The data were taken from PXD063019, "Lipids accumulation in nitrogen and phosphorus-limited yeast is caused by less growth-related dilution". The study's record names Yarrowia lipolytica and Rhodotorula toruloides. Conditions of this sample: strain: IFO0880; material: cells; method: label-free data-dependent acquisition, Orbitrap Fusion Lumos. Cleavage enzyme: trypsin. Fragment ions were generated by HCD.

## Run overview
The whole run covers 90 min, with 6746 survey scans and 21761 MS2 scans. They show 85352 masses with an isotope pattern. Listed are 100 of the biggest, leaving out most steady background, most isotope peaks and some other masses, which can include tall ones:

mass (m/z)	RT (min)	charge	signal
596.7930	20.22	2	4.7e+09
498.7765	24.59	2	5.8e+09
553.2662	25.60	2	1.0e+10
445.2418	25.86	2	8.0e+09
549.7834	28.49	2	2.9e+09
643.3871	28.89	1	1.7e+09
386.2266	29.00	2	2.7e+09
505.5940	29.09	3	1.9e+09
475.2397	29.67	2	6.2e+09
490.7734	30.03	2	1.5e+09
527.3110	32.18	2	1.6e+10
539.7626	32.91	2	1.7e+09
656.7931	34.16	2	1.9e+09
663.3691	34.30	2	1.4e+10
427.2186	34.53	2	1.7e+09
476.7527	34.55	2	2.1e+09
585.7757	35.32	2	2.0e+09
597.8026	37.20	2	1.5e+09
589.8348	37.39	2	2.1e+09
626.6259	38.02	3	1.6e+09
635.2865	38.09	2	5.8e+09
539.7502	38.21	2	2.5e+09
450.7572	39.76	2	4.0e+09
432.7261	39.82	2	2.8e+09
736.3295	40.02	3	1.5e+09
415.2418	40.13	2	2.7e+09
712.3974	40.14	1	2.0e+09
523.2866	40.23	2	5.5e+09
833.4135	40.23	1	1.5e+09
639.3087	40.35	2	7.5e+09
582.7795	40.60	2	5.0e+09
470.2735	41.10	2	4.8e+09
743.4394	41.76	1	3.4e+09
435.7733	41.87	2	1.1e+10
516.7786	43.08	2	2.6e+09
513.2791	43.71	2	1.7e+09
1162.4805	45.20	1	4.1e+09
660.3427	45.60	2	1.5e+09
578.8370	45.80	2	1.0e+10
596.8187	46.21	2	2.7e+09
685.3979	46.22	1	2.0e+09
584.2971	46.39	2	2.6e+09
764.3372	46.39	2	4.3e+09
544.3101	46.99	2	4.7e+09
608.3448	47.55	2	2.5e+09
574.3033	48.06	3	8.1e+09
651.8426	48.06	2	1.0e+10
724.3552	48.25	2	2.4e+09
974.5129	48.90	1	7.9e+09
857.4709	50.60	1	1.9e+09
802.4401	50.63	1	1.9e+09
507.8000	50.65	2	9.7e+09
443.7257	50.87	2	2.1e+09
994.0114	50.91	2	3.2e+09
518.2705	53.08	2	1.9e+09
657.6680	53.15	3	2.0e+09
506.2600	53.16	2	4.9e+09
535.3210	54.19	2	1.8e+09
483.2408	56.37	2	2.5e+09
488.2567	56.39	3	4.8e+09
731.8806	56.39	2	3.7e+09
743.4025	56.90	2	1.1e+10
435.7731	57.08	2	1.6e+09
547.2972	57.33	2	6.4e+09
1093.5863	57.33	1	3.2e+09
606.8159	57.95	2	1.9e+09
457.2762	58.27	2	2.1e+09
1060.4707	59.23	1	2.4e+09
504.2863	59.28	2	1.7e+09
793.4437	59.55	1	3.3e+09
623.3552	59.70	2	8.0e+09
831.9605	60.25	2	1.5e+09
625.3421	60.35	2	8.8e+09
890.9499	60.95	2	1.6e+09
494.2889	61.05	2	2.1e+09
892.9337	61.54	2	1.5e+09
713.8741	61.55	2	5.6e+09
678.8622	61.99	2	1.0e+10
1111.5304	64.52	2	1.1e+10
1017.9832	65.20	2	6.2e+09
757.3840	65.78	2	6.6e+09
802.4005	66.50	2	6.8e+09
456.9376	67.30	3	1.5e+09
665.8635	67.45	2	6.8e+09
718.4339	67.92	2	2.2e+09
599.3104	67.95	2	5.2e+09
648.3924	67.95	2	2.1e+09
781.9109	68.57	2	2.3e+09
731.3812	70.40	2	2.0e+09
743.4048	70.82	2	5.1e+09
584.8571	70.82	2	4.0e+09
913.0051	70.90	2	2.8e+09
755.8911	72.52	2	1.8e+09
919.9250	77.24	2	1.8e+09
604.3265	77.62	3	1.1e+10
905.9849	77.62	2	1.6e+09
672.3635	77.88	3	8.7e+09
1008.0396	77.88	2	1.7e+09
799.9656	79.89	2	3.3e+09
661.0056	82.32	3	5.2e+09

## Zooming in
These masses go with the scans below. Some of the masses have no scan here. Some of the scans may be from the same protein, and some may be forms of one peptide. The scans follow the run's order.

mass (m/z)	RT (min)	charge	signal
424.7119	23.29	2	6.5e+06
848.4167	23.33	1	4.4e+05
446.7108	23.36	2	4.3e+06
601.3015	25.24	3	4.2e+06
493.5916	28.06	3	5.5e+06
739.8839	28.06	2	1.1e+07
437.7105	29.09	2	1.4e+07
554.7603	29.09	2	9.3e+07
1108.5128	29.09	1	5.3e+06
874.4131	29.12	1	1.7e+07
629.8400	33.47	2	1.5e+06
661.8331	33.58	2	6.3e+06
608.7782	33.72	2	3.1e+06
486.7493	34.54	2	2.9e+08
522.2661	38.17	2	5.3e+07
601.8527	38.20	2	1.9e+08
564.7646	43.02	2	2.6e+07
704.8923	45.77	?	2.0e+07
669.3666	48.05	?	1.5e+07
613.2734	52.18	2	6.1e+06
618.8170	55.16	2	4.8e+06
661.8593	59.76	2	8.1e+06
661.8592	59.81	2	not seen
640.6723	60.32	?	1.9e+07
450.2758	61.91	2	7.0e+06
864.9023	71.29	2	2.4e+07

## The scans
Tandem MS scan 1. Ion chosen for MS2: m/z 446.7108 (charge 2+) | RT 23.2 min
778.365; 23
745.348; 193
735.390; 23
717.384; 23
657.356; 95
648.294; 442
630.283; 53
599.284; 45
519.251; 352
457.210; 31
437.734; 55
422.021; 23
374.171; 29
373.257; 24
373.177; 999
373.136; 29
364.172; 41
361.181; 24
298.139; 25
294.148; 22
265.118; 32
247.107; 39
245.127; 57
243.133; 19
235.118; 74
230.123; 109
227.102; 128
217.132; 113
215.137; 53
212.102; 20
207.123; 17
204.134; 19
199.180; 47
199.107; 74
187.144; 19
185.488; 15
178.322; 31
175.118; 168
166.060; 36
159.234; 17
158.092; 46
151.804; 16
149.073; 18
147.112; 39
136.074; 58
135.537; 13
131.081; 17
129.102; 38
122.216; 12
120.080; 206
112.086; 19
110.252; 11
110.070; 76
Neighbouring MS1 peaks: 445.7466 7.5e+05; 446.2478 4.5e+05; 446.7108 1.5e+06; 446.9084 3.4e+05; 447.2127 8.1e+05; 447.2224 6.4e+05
Assigned peaks: [(175.118, "y1 +R"), (361.181, "y3 +AD"), (519.251, "y5 +AS"), (648.294, "y6 +E"), (745.348, "y7 +P"), (373.177, "y7++"), (245.127, "b2 +FP"), (374.171, "b3 +E"), (158.092, "y1-NH3"), (630.283, "y6-H2O"), (364.172, "y7-H2O++"), (217.132, "a2"), (199.107, "int(PE-CO)"), (227.102, "int(PE)"), (298.139, "int(PEA)"), (112.086, "immonium R-NH3"), (120.080, "immonium F")]
Rank 1: FPEASADR
Estimated probability: 80%
Other possibilities: none of these 20%
From: Valine--tRNA ligase, mitochondrial (AAT19DRAFT_16528, A0A2T0A3L0), if the peptide is right

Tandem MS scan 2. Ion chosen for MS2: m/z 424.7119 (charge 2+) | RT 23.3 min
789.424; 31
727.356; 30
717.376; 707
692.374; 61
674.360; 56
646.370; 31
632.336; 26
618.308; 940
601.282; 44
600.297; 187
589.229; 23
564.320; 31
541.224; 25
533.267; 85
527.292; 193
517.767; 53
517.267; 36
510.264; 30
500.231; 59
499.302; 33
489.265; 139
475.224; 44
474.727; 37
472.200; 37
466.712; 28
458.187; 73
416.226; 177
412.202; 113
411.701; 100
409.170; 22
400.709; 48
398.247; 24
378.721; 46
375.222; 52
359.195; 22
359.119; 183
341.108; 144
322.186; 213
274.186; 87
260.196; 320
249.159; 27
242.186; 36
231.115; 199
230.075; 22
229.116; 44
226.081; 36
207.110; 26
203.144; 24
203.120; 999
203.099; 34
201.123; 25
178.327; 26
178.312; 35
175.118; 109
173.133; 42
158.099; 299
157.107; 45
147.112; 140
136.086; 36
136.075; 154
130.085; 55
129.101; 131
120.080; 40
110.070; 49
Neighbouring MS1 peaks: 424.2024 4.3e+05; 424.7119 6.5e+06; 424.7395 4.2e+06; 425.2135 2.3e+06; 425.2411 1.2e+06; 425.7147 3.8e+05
Assigned peaks: [(147.112, "y1 +K"), (260.196, "y2 +L"), (375.222, "y3 +D"), (489.265, "y4 +N"), (618.308, "y5 +E"), (717.376, "y6 +V"), (359.195, "y6++"), (231.115, "b2 +MV"), (589.229, "b5 +END"), (129.101, "y1-H2O"), (130.085, "y1-NH3"), (242.186, "y2-H2O"), (600.297, "y5-H2O"), (601.282, "y5-NH3"), (203.120, "a2"), (201.123, "int(VE-CO)"), (229.116, "int(VE)"), (230.075, "int(ND)"), (341.108, "int(END-H2O)"), (359.119, "int(END)"), (458.187, "int(VEND)"), (472.200, "int(ENDL)")]
Rank 1: MVENDLK
Estimated probability: 99%
From: Flap endonuclease 1 (FGENESH: predicted gene_14.64, A0A0K3CNS9)

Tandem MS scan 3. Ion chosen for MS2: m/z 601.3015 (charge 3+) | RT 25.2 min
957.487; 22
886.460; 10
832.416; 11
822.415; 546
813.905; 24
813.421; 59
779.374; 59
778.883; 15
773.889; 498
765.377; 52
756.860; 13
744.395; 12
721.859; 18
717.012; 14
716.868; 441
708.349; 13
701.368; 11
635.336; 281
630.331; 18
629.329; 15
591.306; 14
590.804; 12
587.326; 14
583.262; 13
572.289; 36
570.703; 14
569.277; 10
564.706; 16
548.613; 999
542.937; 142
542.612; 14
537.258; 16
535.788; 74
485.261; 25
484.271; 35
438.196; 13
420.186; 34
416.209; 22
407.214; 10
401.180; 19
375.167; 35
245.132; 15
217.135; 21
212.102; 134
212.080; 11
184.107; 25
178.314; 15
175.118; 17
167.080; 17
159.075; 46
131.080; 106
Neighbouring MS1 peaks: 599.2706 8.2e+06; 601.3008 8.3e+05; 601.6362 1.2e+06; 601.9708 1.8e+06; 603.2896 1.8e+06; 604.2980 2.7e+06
Assigned peaks: [(175.118, "y1 +R"), (587.326, "y5"), (813.421, "y7 +PE"), (407.214, "y7++"), (485.261, "y8++ +R"), (535.788, "y9++ +T"), (635.336, "y11++ +AQ"), (716.868, "y12++ +Y"), (773.889, "y13++ +N"), (822.415, "y14++ +P"), (548.613, "y14+++"), (572.289, "y15+++ +A"), (159.075, "b2 +SA"), (591.306, "y10-NH3++"), (708.349, "y12-NH3++"), (765.377, "y13-NH3++"), (813.905, "y14-NH3++"), (131.080, "a2"), (184.107, "int(PN-CO)"), (212.102, "int(PN)"), (375.167, "int(PNY)")]
Rank 1: SAPNYAQTRPENVQAR
Estimated probability: 99%
From: Valine--tRNA ligase, mitochondrial (AAT19DRAFT_16528, A0A2T0A3L0)

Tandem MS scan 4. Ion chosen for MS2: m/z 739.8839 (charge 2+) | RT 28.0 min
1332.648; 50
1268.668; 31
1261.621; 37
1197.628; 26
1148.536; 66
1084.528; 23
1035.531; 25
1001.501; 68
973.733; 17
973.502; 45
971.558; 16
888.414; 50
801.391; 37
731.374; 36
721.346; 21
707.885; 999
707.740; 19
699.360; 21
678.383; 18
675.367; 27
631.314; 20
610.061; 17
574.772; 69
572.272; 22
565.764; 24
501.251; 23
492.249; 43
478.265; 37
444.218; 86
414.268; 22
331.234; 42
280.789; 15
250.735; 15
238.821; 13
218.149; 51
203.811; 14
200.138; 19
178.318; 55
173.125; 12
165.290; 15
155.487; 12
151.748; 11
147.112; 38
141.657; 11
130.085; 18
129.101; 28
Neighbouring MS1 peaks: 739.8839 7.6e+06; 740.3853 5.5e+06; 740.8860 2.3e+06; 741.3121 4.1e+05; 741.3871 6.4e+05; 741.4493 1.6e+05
Assigned peaks: [(147.112, "y1 +K"), (218.149, "y2 +A"), (331.234, "y3 +L"), (478.265, "y4 +M[Oxidation]"), (678.383, "y6 +SI"), (1035.531, "y9 +QTQ"), (444.218, "b4"), (572.272, "b5 +Q"), (801.391, "b7 +TQ"), (888.414, "b8 +S"), (1001.501, "b9 +I"), (501.251, "b9++"), (1148.536, "b10 +M[Oxidation]"), (574.772, "b10++"), (1261.621, "b11 +L"), (631.314, "b11++"), (1332.648, "b12 +A"), (129.101, "y1-H2O"), (130.085, "y1-NH3"), (200.138, "y2-H2O"), (414.268, "y4-CH4SO"), (492.249, "b9-H2O++"), (1084.528, "b10-CH4SO"), (565.764, "b10-H2O++"), (973.502, "a9"), (707.885, "prec-CH4SO++"), (731.374, "prec-NH3++")]
Rank 1: RATDQTQSIM[Oxidation]LAK
Estimated probability: 99%
From: Valine--tRNA ligase, mitochondrial (AAT19DRAFT_16528, A0A2T0A3L0)

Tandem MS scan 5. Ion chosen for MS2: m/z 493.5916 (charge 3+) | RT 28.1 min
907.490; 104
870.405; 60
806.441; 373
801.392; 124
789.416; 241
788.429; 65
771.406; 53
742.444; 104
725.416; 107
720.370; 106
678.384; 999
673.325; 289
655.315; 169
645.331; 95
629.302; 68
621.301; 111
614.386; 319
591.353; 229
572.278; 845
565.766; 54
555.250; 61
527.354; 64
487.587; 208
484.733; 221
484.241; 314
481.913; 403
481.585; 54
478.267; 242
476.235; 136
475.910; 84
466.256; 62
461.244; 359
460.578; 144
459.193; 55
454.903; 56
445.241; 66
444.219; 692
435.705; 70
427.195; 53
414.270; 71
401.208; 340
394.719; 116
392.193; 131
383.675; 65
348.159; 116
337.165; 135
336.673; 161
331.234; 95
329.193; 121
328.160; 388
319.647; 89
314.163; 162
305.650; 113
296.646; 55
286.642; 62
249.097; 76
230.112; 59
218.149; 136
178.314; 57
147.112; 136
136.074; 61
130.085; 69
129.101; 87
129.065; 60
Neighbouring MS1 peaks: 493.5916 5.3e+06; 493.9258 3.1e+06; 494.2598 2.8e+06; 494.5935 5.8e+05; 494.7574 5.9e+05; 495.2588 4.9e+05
Same neutral mass as scan 4, at another charge and at about the same time. The peaks in common include that scan's b4, b5, y1, y2, y3, y4 and y6.
Assigned peaks: [(147.112, "y1 +K"), (218.149, "y2 +A"), (331.234, "y3 +L"), (478.267, "y4 +M[Oxidation]"), (591.353, "y5 +I"), (678.384, "y6 +S"), (806.441, "y7 +Q"), (907.490, "y8 +T"), (329.193, "b3 +RAT"), (444.219, "b4 +D"), (572.278, "b5 +Q"), (286.642, "b5++"), (673.325, "b6 +T"), (337.165, "b6++"), (129.101, "y1-H2O"), (130.085, "y1-NH3"), (414.270, "y4-CH4SO"), (461.244, "y4-NH3"), (527.354, "y5-CH4SO"), (614.386, "y6-CH4SO"), (742.444, "y7-CH4SO"), (788.429, "y7-H2O"), (789.416, "y7-NH3"), (394.719, "y7-H2O++"), (445.241, "y8-H2O++"), (427.195, "b4-NH3"), (555.250, "b5-NH3"), (655.315, "b6-H2O"), (328.160, "b6-H2O++"), (392.193, "b7-H2O++"), (870.405, "b8-H2O"), (435.705, "b8-H2O++"), (565.766, "b10-H2O++"), (645.331, "a6"), (487.587, "prec-H2O+++"), (230.112, "int(QT)"), (348.159, "int(SIM[Oxidation])")]
Rank 1: RATDQTQSIM[Oxidation]LAK
Estimated probability: 99%
From: Valine--tRNA ligase, mitochondrial (AAT19DRAFT_16528, A0A2T0A3L0)

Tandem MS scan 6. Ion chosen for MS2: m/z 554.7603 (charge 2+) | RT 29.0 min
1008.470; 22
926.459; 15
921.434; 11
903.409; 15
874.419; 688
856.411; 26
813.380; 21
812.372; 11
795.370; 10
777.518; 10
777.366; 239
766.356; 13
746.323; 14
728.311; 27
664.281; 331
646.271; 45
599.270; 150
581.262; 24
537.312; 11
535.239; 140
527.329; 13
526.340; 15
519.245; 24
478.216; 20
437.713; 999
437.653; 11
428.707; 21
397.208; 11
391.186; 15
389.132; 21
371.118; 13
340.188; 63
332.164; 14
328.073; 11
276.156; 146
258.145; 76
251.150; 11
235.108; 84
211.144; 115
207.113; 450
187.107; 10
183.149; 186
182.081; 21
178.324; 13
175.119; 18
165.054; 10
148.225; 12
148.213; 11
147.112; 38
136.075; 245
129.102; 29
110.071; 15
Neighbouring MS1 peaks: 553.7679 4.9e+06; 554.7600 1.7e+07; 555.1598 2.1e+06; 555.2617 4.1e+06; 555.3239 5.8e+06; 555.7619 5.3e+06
Assigned peaks: [(147.112, "y1 +K"), (276.156, "y2 +E"), (391.186, "y3 +D"), (478.216, "y4 +S"), (535.239, "y5 +G"), (664.281, "y6 +E"), (777.366, "y7 +L"), (874.419, "y8 +P"), (437.713, "y8++"), (519.245, "y9++ +Y"), (235.108, "b2 +AY"), (332.164, "b3 +P"), (129.102, "y1-H2O"), (258.145, "y2-H2O"), (646.271, "y6-H2O"), (856.411, "y8-H2O"), (428.707, "y8-H2O++"), (207.113, "a2"), (183.149, "int(PL-CO)"), (211.144, "int(PL)"), (340.188, "int(PLE)"), (389.132, "int(EGSD)"), (397.208, "int(PLEG)"), (599.270, "int(PLEGSD)"), (136.075, "immonium Y")]
Rank 1: AYPLEGSDEK
Estimated probability: 99%
From: Valine--tRNA ligase, mitochondrial (AAT19DRAFT_16528, A0A2T0A3L0)

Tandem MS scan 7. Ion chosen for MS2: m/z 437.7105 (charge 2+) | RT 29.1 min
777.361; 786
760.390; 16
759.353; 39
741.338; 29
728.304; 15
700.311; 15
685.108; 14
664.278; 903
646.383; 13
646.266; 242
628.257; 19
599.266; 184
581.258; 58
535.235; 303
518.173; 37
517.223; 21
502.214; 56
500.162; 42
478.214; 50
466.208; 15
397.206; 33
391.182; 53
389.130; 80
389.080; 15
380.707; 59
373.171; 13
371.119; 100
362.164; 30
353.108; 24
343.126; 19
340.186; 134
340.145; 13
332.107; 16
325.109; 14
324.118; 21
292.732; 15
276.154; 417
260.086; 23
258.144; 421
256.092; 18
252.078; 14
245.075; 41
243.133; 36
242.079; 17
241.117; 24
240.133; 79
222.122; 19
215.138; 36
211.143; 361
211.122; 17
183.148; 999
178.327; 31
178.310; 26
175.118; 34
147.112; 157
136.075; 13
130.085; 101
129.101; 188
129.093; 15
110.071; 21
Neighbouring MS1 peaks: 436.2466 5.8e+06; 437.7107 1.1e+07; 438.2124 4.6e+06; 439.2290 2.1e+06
Relative to scan 6, this peptide measures about 234.10 Da lighter. The two peak together, so the shorter may have broken off the longer in the ion source. The peaks in common include scan 6's y1, y2, y3, y4, y5, y6 and y7.
Assigned peaks: [(147.112, "y1 +K"), (276.154, "y2 +E"), (391.182, "y3 +D"), (478.214, "y4 +S"), (535.235, "y5 +G"), (664.278, "y6 +E"), (777.361, "y7 +L"), (211.143, "b2 +PL"), (340.186, "b3 +E"), (397.206, "b4 +G"), (599.266, "b6 +SD"), (728.304, "b7 +E"), (129.101, "y1-H2O"), (130.085, "y1-NH3"), (258.144, "y2-H2O"), (373.171, "y3-H2O"), (517.223, "y5-H2O"), (646.266, "y6-H2O"), (759.353, "y7-H2O"), (581.258, "b6-H2O"), (183.148, "a2"), (700.311, "a7"), (215.138, "int(LE-CO)"), (242.079, "int(GSD-H2O)"), (243.133, "int(LE)"), (245.075, "int(DE)"), (260.086, "int(GSD)"), (332.107, "int(SDE)"), (389.130, "int(EGSD)")]
Rank 1: PLEGSDEK
Estimated probability: 99%
From: Valine--tRNA ligase, mitochondrial (AAT19DRAFT_16528, A0A2T0A3L0)

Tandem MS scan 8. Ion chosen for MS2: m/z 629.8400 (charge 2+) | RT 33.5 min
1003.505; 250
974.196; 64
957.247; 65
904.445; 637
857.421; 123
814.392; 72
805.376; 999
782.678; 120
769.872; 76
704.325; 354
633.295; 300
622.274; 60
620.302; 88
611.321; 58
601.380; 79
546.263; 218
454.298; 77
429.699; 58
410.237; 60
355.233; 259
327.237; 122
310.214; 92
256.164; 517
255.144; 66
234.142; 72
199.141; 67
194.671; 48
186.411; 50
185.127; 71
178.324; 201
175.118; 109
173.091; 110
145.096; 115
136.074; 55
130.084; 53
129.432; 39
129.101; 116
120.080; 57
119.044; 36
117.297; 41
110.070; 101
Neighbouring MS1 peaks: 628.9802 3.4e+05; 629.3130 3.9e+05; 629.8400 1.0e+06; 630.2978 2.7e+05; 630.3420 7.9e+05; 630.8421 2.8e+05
Assigned peaks: [(175.118, "y1 +R"), (546.263, "y5"), (633.295, "y6 +S"), (704.325, "y7 +A"), (805.376, "y8 +T"), (904.445, "y9 +V"), (1003.505, "y10 +V"), (256.164, "b3 +GVV"), (355.233, "b4 +V"), (454.298, "b5 +V"), (129.101, "a2"), (327.237, "a4"), (145.096, "int(TA-CO)"), (173.091, "int(TA)")]
Rank 1: GVVVVTASGNAER
Estimated probability: 99%
From: RHTO0S06e04368g1_1 (RHTO0S_06e04368g, A0A061B210)

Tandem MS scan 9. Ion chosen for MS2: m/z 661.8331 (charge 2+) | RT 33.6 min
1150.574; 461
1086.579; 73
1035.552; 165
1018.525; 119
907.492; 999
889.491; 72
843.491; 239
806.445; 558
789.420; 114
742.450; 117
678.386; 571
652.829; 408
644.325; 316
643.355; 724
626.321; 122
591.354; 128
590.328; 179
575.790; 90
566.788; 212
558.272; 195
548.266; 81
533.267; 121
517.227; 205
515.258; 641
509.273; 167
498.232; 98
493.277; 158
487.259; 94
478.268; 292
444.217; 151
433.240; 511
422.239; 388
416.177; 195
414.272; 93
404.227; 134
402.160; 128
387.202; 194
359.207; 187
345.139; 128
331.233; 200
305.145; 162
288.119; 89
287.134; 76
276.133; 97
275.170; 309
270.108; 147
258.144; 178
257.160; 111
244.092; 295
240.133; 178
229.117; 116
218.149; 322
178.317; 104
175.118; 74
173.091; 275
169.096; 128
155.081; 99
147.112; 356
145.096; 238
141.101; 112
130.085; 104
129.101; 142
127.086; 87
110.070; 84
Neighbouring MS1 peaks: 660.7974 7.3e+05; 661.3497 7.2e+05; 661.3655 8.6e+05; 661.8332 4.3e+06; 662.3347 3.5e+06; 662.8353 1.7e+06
Compared with scan 5, this peptide measures about 156.10 Da lighter. The peaks in common include that scan's y1, y2, y3, y4, y5, y6, y7 and y8. Shifted by that mass: that scan's b3 to 173.091 (b2 here), b4 to 288.119 (b3 here), b5 to 416.177 (b4 here), b6 to 517.227 (b5 here).
Assigned peaks: [(147.112, "y1 +K"), (218.149, "y2 +A"), (331.233, "y3 +L"), (478.268, "y4 +M[Oxidation]"), (591.354, "y5 +I"), (678.386, "y6 +S"), (806.445, "y7 +Q"), (907.492, "y8 +T"), (1035.552, "y9 +Q"), (1150.574, "y10 +D"), (575.790, "y10++"), (626.321, "y11++ +T"), (173.091, "b2 +AT"), (288.119, "b3 +D"), (416.177, "b4 +Q"), (517.227, "b5 +T"), (129.101, "y1-H2O"), (130.085, "y1-NH3"), (414.272, "y4-CH4SO"), (742.450, "y7-CH4SO"), (789.420, "y7-NH3"), (843.491, "y8-CH4SO"), (889.491, "y8-H2O"), (1018.525, "y9-NH3"), (509.273, "y9-H2O++"), (1086.579, "y10-CH4SO"), (566.788, "y10-H2O++"), (155.081, "b2-H2O"), (270.108, "b3-H2O"), (145.096, "a2"), (652.829, "prec-H2O++"), (244.092, "int(DQ)"), (345.139, "int(TDQ)")]
Rank 1: ATDQTQSIM[Oxidation]LAK
Estimated probability: 99%
From: Valine--tRNA ligase, mitochondrial (AAT19DRAFT_16528, A0A2T0A3L0)

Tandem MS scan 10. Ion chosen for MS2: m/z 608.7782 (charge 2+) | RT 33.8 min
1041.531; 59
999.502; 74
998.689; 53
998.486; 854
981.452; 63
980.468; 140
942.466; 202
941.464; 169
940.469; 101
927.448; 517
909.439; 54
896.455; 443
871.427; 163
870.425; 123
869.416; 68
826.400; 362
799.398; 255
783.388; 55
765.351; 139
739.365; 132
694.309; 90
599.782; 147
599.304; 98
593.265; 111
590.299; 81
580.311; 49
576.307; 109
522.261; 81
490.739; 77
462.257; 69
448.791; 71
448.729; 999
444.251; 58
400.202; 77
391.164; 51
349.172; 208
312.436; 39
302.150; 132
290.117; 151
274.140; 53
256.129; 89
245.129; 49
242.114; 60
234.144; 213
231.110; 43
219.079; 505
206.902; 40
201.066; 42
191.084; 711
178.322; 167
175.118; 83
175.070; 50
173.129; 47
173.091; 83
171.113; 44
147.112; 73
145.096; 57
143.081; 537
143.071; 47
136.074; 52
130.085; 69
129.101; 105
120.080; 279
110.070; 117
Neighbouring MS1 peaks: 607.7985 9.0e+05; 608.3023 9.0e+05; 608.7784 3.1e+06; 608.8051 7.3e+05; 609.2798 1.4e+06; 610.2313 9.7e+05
Assigned peaks: [(147.112, "y1 +K"), (234.144, "y2 +S"), (349.172, "y3 +N[Deamidated]"), (462.257, "y4 +L"), (576.307, "y5 +N"), (739.365, "y6 +Y"), (826.400, "y7 +S"), (927.448, "y8 +T"), (998.486, "y9 +A"), (219.079, "b2 +SM"), (290.117, "b3 +A"), (391.164, "b4 +T"), (129.101, "y1-H2O"), (130.085, "y1-NH3"), (444.251, "y4-H2O"), (909.439, "y8-H2O"), (980.468, "y9-H2O"), (981.452, "y9-NH3"), (490.739, "y9-H2O++"), (201.066, "b2-H2O"), (191.084, "a2"), (599.782, "prec-H2O++"), (145.096, "int(AT-CO)"), (173.091, "int(AT)"), (136.074, "immonium Y")]
Rank 1: SMATSYNLN[Deamidated]SK
Estimated probability: 99%
From: Valine--tRNA ligase, mitochondrial (AAT19DRAFT_16528, A0A2T0A3L0)

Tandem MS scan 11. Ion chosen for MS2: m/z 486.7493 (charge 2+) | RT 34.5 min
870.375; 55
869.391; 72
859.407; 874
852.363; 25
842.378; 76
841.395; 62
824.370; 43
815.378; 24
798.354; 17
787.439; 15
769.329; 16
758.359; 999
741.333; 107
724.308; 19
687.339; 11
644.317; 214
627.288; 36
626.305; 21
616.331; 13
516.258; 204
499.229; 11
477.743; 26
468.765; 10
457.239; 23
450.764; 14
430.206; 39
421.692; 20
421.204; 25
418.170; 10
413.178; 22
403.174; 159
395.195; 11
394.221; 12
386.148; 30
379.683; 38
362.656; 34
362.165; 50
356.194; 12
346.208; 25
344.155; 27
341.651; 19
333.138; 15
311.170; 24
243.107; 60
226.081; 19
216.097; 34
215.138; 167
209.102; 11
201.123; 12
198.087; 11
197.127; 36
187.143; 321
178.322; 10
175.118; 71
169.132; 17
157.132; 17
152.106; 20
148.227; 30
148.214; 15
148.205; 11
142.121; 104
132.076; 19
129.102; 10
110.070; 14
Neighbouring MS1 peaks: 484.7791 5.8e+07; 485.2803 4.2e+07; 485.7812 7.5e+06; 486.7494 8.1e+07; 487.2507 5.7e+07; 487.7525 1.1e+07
Assigned peaks: [(175.118, "y1 +R"), (403.174, "y2 +C[Nethylmaleimide]"), (516.258, "y3 +I"), (644.317, "y4 +Q"), (758.359, "y5 +N"), (379.683, "y5++"), (859.407, "y6 +T"), (430.206, "y6++"), (215.138, "b2 +IT"), (457.239, "b4 +NQ"), (386.148, "y2-NH3"), (499.229, "y3-NH3"), (626.305, "y4-H2O"), (627.288, "y4-NH3"), (741.333, "y5-NH3"), (841.395, "y6-H2O"), (842.378, "y6-NH3"), (421.204, "y6-H2O++"), (421.692, "y6-NH3++"), (197.127, "b2-H2O"), (311.170, "b3-H2O"), (187.143, "a2"), (477.743, "prec-H2O++"), (198.087, "int(TN-H2O)"), (216.097, "int(TN)"), (243.107, "int(NQ)"), (344.155, "int(TNQ)"), (356.194, "int(NQI)")]
Rank 1: ITNQIC[Nethylmaleimide]R
Estimated probability: 99%
From: Valine--tRNA ligase, mitochondrial (AAT19DRAFT_16528, A0A2T0A3L0)

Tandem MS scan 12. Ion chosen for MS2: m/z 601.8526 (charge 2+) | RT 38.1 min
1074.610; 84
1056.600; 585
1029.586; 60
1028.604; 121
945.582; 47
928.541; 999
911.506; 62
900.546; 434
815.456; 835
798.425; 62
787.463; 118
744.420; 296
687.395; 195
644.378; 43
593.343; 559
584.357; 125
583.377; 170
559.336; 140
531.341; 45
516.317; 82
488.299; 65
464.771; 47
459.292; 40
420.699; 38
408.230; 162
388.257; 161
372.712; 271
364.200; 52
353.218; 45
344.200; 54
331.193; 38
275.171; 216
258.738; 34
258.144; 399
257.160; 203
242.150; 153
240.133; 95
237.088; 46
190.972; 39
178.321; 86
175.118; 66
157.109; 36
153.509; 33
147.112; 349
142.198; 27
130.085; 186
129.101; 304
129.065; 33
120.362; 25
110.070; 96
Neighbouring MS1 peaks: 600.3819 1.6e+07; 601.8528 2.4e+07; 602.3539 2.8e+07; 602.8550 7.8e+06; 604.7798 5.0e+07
Assigned peaks: [(147.112, "y1 +K"), (275.171, "y2 +Q"), (388.257, "y3 +L"), (459.292, "y4 +A"), (516.317, "y5 +G"), (644.378, "y6 +Q"), (488.299, "b4"), (559.336, "b5 +A"), (687.395, "b6 +Q"), (344.200, "b6++"), (744.420, "b7 +G"), (372.712, "b7++"), (815.456, "b8 +A"), (408.230, "b8++"), (928.541, "b9 +L"), (464.771, "b9++"), (1056.600, "b10 +Q"), (129.101, "y1-H2O"), (130.085, "y1-NH3"), (257.160, "y2-H2O"), (258.144, "y2-NH3"), (1029.586, "y10-NH3"), (364.200, "b7-NH3++"), (798.425, "b8-NH3"), (911.506, "b9-NH3"), (531.341, "a5"), (787.463, "a8"), (900.546, "a9"), (1028.604, "a10"), (593.343, "prec-NH3++"), (129.065, "int(GA)"), (242.150, "int(LQ)")]
Rank 1: RLAFAQGALQK
Estimated probability: 99%
From: Valine--tRNA ligase, mitochondrial (AAT19DRAFT_16528, A0A2T0A3L0)

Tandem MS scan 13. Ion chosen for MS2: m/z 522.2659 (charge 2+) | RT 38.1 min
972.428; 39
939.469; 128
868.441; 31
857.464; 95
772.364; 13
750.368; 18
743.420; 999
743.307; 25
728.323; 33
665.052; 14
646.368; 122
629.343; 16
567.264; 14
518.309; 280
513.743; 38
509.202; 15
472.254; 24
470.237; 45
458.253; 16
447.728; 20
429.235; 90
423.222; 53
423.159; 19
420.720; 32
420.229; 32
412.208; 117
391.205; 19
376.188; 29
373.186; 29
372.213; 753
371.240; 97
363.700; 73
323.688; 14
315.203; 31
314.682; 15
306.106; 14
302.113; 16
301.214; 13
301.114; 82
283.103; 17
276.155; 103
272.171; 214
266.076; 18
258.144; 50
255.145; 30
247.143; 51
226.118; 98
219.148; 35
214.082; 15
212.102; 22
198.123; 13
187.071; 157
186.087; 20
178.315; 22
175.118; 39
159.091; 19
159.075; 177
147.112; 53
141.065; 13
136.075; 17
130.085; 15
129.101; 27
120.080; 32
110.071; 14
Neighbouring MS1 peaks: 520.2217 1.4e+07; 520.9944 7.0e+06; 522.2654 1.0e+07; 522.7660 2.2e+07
Assigned peaks: [(175.118, "y1 +R"), (272.171, "y2 +P"), (371.240, "y3 +V"), (518.309, "y4 +F"), (646.368, "y5 +Q"), (323.688, "y5++"), (743.420, "y6 +P"), (372.213, "y6++"), (857.464, "y7 +N"), (429.235, "y7++"), (187.071, "b2 +DA"), (301.114, "b3 +N"), (772.364, "b7"), (255.145, "y2-NH3"), (629.343, "y5-NH3"), (363.700, "y6-NH3++"), (420.720, "y7-NH3++"), (283.103, "b3-H2O"), (509.202, "b5-NH3"), (159.075, "a2"), (186.087, "int(AN)"), (198.123, "int(PQ-CO)"), (212.102, "int(NP)"), (219.148, "int(FV-CO)"), (226.118, "int(PQ)"), (247.143, "int(FV)"), (373.186, "int(PQF)"), (472.254, "int(PQFV)"), (120.080, "immonium F")]
Rank 1: DANPQFVPR
Estimated probability: 99%
From: Valine--tRNA ligase, mitochondrial (AAT19DRAFT_16528, A0A2T0A3L0)

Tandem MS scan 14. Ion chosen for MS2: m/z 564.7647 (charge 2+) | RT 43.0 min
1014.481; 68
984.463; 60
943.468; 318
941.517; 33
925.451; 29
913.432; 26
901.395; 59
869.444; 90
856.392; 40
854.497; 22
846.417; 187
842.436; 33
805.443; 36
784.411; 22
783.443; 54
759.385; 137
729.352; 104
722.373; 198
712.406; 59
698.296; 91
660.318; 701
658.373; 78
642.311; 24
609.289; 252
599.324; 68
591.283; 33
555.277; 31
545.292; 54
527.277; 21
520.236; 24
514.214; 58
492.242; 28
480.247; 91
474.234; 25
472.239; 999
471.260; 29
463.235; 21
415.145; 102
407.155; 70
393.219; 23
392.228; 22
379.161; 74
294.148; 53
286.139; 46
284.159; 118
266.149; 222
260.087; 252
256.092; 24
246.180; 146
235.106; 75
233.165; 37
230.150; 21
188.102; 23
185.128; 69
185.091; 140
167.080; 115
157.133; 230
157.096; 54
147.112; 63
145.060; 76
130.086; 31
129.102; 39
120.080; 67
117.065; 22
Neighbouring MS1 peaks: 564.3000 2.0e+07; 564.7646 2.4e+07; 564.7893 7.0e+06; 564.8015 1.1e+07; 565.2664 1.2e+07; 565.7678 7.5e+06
Assigned peaks: [(147.112, "y1 +K"), (294.148, "y2 +M[Oxidation]"), (393.219, "y3 +V"), (480.247, "y4 +S"), (609.289, "y5 +E"), (722.373, "y6 +I"), (869.444, "y7 +F"), (984.463, "y8 +D"), (145.060, "b2 +SG"), (260.087, "b3 +D"), (407.155, "b4 +F"), (520.236, "b5 +I"), (129.102, "y1-H2O"), (130.086, "y1-NH3"), (230.150, "y2-CH4SO"), (545.292, "y5-CH4SO"), (591.283, "y5-H2O"), (658.373, "y6-CH4SO"), (805.443, "y7-CH4SO"), (117.065, "a2"), (379.161, "a4"), (492.242, "a5"), (120.080, "immonium F")]
Rank 1: SGDFIESVM[Oxidation]K
Estimated probability: 99%
From: Valine--tRNA ligase, mitochondrial (AAT19DRAFT_16528, A0A2T0A3L0)

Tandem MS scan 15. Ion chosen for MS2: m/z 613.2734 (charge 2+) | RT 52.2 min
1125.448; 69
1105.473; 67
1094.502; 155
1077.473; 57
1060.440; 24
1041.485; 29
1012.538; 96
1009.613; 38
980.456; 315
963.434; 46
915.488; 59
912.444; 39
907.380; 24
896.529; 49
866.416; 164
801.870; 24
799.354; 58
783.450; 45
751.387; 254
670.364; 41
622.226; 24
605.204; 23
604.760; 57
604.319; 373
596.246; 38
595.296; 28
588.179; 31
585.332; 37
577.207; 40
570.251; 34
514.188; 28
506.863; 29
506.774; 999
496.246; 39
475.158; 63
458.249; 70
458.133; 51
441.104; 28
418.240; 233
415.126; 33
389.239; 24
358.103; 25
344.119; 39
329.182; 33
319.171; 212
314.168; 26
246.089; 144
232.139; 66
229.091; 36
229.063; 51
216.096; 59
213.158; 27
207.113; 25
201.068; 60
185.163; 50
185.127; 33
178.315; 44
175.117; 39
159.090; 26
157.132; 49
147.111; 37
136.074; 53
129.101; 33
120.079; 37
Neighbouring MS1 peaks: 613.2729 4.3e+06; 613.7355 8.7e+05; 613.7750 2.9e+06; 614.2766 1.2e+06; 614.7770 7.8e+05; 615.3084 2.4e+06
Assigned peaks: [(175.117, "y1 +R"), (232.139, "y2 +G"), (319.171, "y3 +S"), (418.240, "y4 +V"), (604.319, "y5 +W"), (751.387, "y6 +F"), (866.416, "y7 +D"), (980.456, "y8 +N"), (1094.502, "y9 +N"), (246.089, "b2 +MN"), (475.158, "b4 +ND"), (622.226, "b5 +F"), (907.380, "b7 +WV"), (963.434, "y8-NH3"), (1077.473, "y9-NH3"), (229.063, "b2-NH3"), (458.133, "b4-NH3"), (605.204, "b5-NH3"), (604.760, "prec-NH3++"), (229.091, "int(NN)"), (344.119, "int(NND)"), (120.079, "immonium F"), (159.090, "immonium W")]
Rank 1: MNNDFWVSGR
Estimated probability: 99%
From: Valine--tRNA ligase, mitochondrial (AAT19DRAFT_16528, A0A2T0A3L0)

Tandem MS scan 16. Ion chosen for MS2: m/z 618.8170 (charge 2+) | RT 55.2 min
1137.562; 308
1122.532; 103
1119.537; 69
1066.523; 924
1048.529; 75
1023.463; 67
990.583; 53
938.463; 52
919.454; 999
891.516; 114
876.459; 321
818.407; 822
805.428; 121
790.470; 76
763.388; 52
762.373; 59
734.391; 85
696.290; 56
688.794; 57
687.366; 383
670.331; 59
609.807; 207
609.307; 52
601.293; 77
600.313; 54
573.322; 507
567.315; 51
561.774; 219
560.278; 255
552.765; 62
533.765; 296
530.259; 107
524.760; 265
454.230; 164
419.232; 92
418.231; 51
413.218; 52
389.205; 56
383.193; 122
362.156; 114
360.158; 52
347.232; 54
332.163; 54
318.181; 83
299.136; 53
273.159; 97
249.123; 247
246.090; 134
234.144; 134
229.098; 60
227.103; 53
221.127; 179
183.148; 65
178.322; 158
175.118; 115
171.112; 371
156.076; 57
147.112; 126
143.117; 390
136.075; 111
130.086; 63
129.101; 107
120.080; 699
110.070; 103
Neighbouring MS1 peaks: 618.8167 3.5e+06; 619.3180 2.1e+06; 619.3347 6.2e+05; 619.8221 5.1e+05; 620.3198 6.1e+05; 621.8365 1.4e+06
Assigned peaks: [(147.112, "y1 +K"), (234.144, "y2 +S"), (347.232, "y3 +L"), (573.322, "y5 +PQ[Deamidated]"), (687.366, "y6 +N"), (818.407, "y7 +M"), (919.454, "y8 +T"), (1066.523, "y9 +F"), (533.765, "y9++"), (1137.562, "y10 +A"), (171.112, "b2 +VA"), (318.181, "b3 +F"), (419.232, "b4 +T"), (129.101, "y1-H2O"), (130.086, "y1-NH3"), (524.760, "y9-H2O++"), (1119.537, "y10-H2O"), (560.278, "y10-H2O++"), (143.117, "a2"), (609.807, "prec-H2O++"), (221.127, "int(FT-CO)"), (227.103, "int(PQ[Deamidated])"), (246.090, "int(MN)"), (249.123, "int(FT)"), (454.230, "int(NPQ[Deamidated]L)"), (120.080, "immonium F")]
Rank 1: VAFTMNPQ[Deamidated]LSK
Estimated probability: 95%
From: Valine--tRNA ligase, mitochondrial (AAT19DRAFT_16528, A0A2T0A3L0)

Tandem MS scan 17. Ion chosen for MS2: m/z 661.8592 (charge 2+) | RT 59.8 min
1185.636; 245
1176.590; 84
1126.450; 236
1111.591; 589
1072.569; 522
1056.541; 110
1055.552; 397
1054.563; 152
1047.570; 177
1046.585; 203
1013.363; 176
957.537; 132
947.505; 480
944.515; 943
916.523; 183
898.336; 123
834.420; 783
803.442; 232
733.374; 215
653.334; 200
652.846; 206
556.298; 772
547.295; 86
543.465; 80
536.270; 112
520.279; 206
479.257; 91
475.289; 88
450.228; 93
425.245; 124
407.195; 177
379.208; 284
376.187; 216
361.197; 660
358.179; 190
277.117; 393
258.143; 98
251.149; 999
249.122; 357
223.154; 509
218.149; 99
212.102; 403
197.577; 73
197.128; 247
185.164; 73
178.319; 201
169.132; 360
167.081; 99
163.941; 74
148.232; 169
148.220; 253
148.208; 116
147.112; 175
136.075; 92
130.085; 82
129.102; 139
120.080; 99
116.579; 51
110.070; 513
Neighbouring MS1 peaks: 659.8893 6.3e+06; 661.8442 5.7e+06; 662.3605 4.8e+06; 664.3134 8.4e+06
Assigned peaks: [(147.112, "y1 +K"), (407.195, "y3 +ME"), (520.279, "y4 +I"), (944.515, "y8"), (1072.569, "y9 +Q"), (1185.636, "y10 +L"), (251.149, "b2 +HL"), (379.208, "b3 +Q"), (803.442, "b7"), (916.523, "b8 +I"), (1047.570, "b9 +M"), (1176.590, "b10 +E"), (129.102, "y1-H2O"), (130.085, "y1-NH3"), (258.143, "y2-H2O"), (1054.563, "y9-H2O"), (1055.552, "y9-NH3"), (361.197, "b3-H2O"), (223.154, "a2"), (652.846, "prec-H2O++"), (169.132, "int(PV-CO)"), (197.128, "int(PV)"), (110.070, "immonium H")]
Rank 1: HLQPVLDIMEK
Estimated probability: 99%
From: RHTO0S06e04368g1_1 (RHTO0S_06e04368g, A0A061B210)

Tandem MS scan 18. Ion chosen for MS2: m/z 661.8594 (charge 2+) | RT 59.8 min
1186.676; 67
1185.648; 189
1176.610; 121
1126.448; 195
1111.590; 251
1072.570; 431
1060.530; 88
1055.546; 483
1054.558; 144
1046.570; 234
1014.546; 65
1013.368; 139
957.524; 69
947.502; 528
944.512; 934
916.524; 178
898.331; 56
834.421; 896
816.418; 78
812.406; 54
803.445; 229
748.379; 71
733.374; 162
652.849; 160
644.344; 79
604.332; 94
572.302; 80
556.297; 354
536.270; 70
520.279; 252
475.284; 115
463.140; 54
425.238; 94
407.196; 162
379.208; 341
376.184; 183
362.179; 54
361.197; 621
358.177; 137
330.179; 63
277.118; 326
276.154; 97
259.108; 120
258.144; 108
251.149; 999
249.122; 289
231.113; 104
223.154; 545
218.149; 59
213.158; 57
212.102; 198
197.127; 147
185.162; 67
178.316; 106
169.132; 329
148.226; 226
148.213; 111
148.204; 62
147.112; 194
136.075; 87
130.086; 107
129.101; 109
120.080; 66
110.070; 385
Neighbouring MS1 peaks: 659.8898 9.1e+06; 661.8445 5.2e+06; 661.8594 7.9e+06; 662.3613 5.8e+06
Same precursor as scan 17 and at about the same time. Shared peaks include that scan's b8, b10, y1, y3, y4, y8, y9 and y10.
Assigned peaks: [(147.112, "y1 +K"), (276.154, "y2 +E"), (407.196, "y3 +M"), (520.279, "y4 +I"), (748.379, "y6 +LD"), (944.512, "y8 +PV"), (1072.570, "y9 +Q"), (1185.648, "y10 +L"), (251.149, "b2 +HL"), (379.208, "b3 +Q"), (803.445, "b7"), (916.524, "b8 +I"), (1176.610, "b10 +ME"), (129.101, "y1-H2O"), (130.086, "y1-NH3"), (258.144, "y2-H2O"), (1054.558, "y9-H2O"), (1055.546, "y9-NH3"), (361.197, "b3-H2O"), (362.179, "b3-NH3"), (223.154, "a2"), (652.849, "prec-H2O++"), (169.132, "int(PV-CO)"), (197.127, "int(PV)"), (213.158, "int(VL)"), (425.238, "int(PVLD)"), (110.070, "immonium H")]
Rank 1: HLQPVLDIMEK
Estimated probability: 99%
From: RHTO0S06e04368g1_1 (RHTO0S_06e04368g, A0A061B210)

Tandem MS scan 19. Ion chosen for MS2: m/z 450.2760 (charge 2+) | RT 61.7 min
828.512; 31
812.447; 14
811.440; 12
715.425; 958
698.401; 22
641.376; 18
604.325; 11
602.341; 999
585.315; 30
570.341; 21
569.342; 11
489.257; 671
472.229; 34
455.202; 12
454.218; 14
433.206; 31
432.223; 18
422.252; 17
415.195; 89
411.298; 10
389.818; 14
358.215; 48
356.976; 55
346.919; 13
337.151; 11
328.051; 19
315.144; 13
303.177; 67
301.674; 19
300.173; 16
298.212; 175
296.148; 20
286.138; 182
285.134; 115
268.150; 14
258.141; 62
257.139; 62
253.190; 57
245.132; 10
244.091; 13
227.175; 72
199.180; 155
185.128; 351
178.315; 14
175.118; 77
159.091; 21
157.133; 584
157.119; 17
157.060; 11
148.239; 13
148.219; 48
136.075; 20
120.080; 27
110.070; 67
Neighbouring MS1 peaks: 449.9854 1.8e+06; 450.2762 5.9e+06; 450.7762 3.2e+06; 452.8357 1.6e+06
Assigned peaks: [(175.118, "y1 +R"), (303.177, "y2 +Q"), (489.257, "y3 +W"), (602.341, "y4 +L"), (301.674, "y4++"), (715.425, "y5 +I"), (358.215, "y5++"), (828.512, "y6 +L"), (185.128, "b2 +AL"), (298.212, "b3 +I"), (411.298, "b4 +L"), (472.229, "y3-NH3"), (585.315, "y4-NH3"), (698.401, "y5-NH3"), (157.133, "a2"), (199.180, "int(LI-CO)"), (227.175, "int(LI)"), (300.173, "int(LW)"), (315.144, "int(WQ)"), (159.091, "immonium W")]
Rank 1: ALILWQR
Estimated probability: 99%
From: RHTO0S06e04368g1_1 (RHTO0S_06e04368g, A0A061B210)

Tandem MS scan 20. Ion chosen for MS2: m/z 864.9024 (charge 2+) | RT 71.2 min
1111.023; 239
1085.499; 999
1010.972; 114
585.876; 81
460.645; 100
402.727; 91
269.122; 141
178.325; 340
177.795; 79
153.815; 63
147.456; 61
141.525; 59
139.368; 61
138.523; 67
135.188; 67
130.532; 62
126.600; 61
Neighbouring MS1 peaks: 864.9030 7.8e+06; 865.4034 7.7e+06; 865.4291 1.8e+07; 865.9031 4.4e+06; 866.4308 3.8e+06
Assigned peaks: [(1085.499, "y9"), (269.122, "int(PNG)")]
Rank 1: DFPNGIPQC[Nethylmaleimide]GTDALR
Estimated probability: 60%
Other possibilities: none of these 40%
From: Valine--tRNA ligase, mitochondrial (AAT19DRAFT_16528, A0A2T0A3L0), if the peptide is right

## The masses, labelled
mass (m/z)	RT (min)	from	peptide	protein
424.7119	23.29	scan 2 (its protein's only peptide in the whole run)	MVENDLK	Flap endonuclease 1 (A0A0K3CNS9) (rests on one peptide)
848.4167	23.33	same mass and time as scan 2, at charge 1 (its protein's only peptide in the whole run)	MVENDLK	Flap endonuclease 1 (A0A0K3CNS9) (rests on one peptide)
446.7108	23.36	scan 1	FPEASADR (uncertain)	Valine--tRNA ligase, mitochondrial (A0A2T0A3L0), if the peptide is right
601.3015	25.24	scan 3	SAPNYAQTRPENVQAR	Valine--tRNA ligase, mitochondrial (A0A2T0A3L0)
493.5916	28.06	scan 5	RATDQTQSIM[Oxidation]LAK	Valine--tRNA ligase, mitochondrial (A0A2T0A3L0)
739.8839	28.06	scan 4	RATDQTQSIM[Oxidation]LAK	Valine--tRNA ligase, mitochondrial (A0A2T0A3L0)
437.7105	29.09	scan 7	PLEGSDEK	Valine--tRNA ligase, mitochondrial (A0A2T0A3L0)
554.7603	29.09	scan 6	AYPLEGSDEK	Valine--tRNA ligase, mitochondrial (A0A2T0A3L0)
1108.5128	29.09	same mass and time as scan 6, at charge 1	AYPLEGSDEK	Valine--tRNA ligase, mitochondrial (A0A2T0A3L0)
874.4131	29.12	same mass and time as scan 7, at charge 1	PLEGSDEK	Valine--tRNA ligase, mitochondrial (A0A2T0A3L0)
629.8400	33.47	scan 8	GVVVVTASGNAER	RHTO0S06e04368g1_1 (A0A061B210)
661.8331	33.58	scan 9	ATDQTQSIM[Oxidation]LAK	Valine--tRNA ligase, mitochondrial (A0A2T0A3L0)
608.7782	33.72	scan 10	SMATSYNLN[Deamidated]SK	Valine--tRNA ligase, mitochondrial (A0A2T0A3L0)
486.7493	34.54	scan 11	ITNQIC[Nethylmaleimide]R	Valine--tRNA ligase, mitochondrial (A0A2T0A3L0)
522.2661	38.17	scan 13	DANPQFVPR	Valine--tRNA ligase, mitochondrial (A0A2T0A3L0)
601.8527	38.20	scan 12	RLAFAQGALQK	Valine--tRNA ligase, mitochondrial (A0A2T0A3L0)
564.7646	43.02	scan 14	SGDFIESVM[Oxidation]K	Valine--tRNA ligase, mitochondrial (A0A2T0A3L0)
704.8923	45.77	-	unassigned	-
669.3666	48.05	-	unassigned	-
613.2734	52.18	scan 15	MNNDFWVSGR	Valine--tRNA ligase, mitochondrial (A0A2T0A3L0)
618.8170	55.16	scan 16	VAFTMNPQ[Deamidated]LSK	Valine--tRNA ligase, mitochondrial (A0A2T0A3L0)
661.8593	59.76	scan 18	HLQPVLDIMEK	RHTO0S06e04368g1_1 (A0A061B210)
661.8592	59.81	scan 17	HLQPVLDIMEK	RHTO0S06e04368g1_1 (A0A061B210)
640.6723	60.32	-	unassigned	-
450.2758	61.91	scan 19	ALILWQR	RHTO0S06e04368g1_1 (A0A061B210)
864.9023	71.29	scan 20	DFPNGIPQC[Nethylmaleimide]GTDALR (uncertain)	Valine--tRNA ligase, mitochondrial (A0A2T0A3L0), if the peptide is right

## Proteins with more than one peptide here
- Scans 3, 4, 5, 6, 7, 9, 10, 11, 12, 13, 14, 15 and 16: 12 peptides of Valine--tRNA ligase, mitochondrial (AAT19DRAFT_16528, A0A2T0A3L0). These scans cover residues 178-186, 293-299, 309-319, 387-396, 534-543, 614-623, 943-955, 984-994, 1071-1081 and 1087-1102 of its 1129 residues. Scans 1 and 20 may belong here too.
- Scans 8, 17, 18 and 19: 3 peptides of RHTO0S06e04368g1_1 (RHTO0S_06e04368g, A0A061B210). These scans cover residues 184-194, 241-247 and 250-262 of its 312 residues.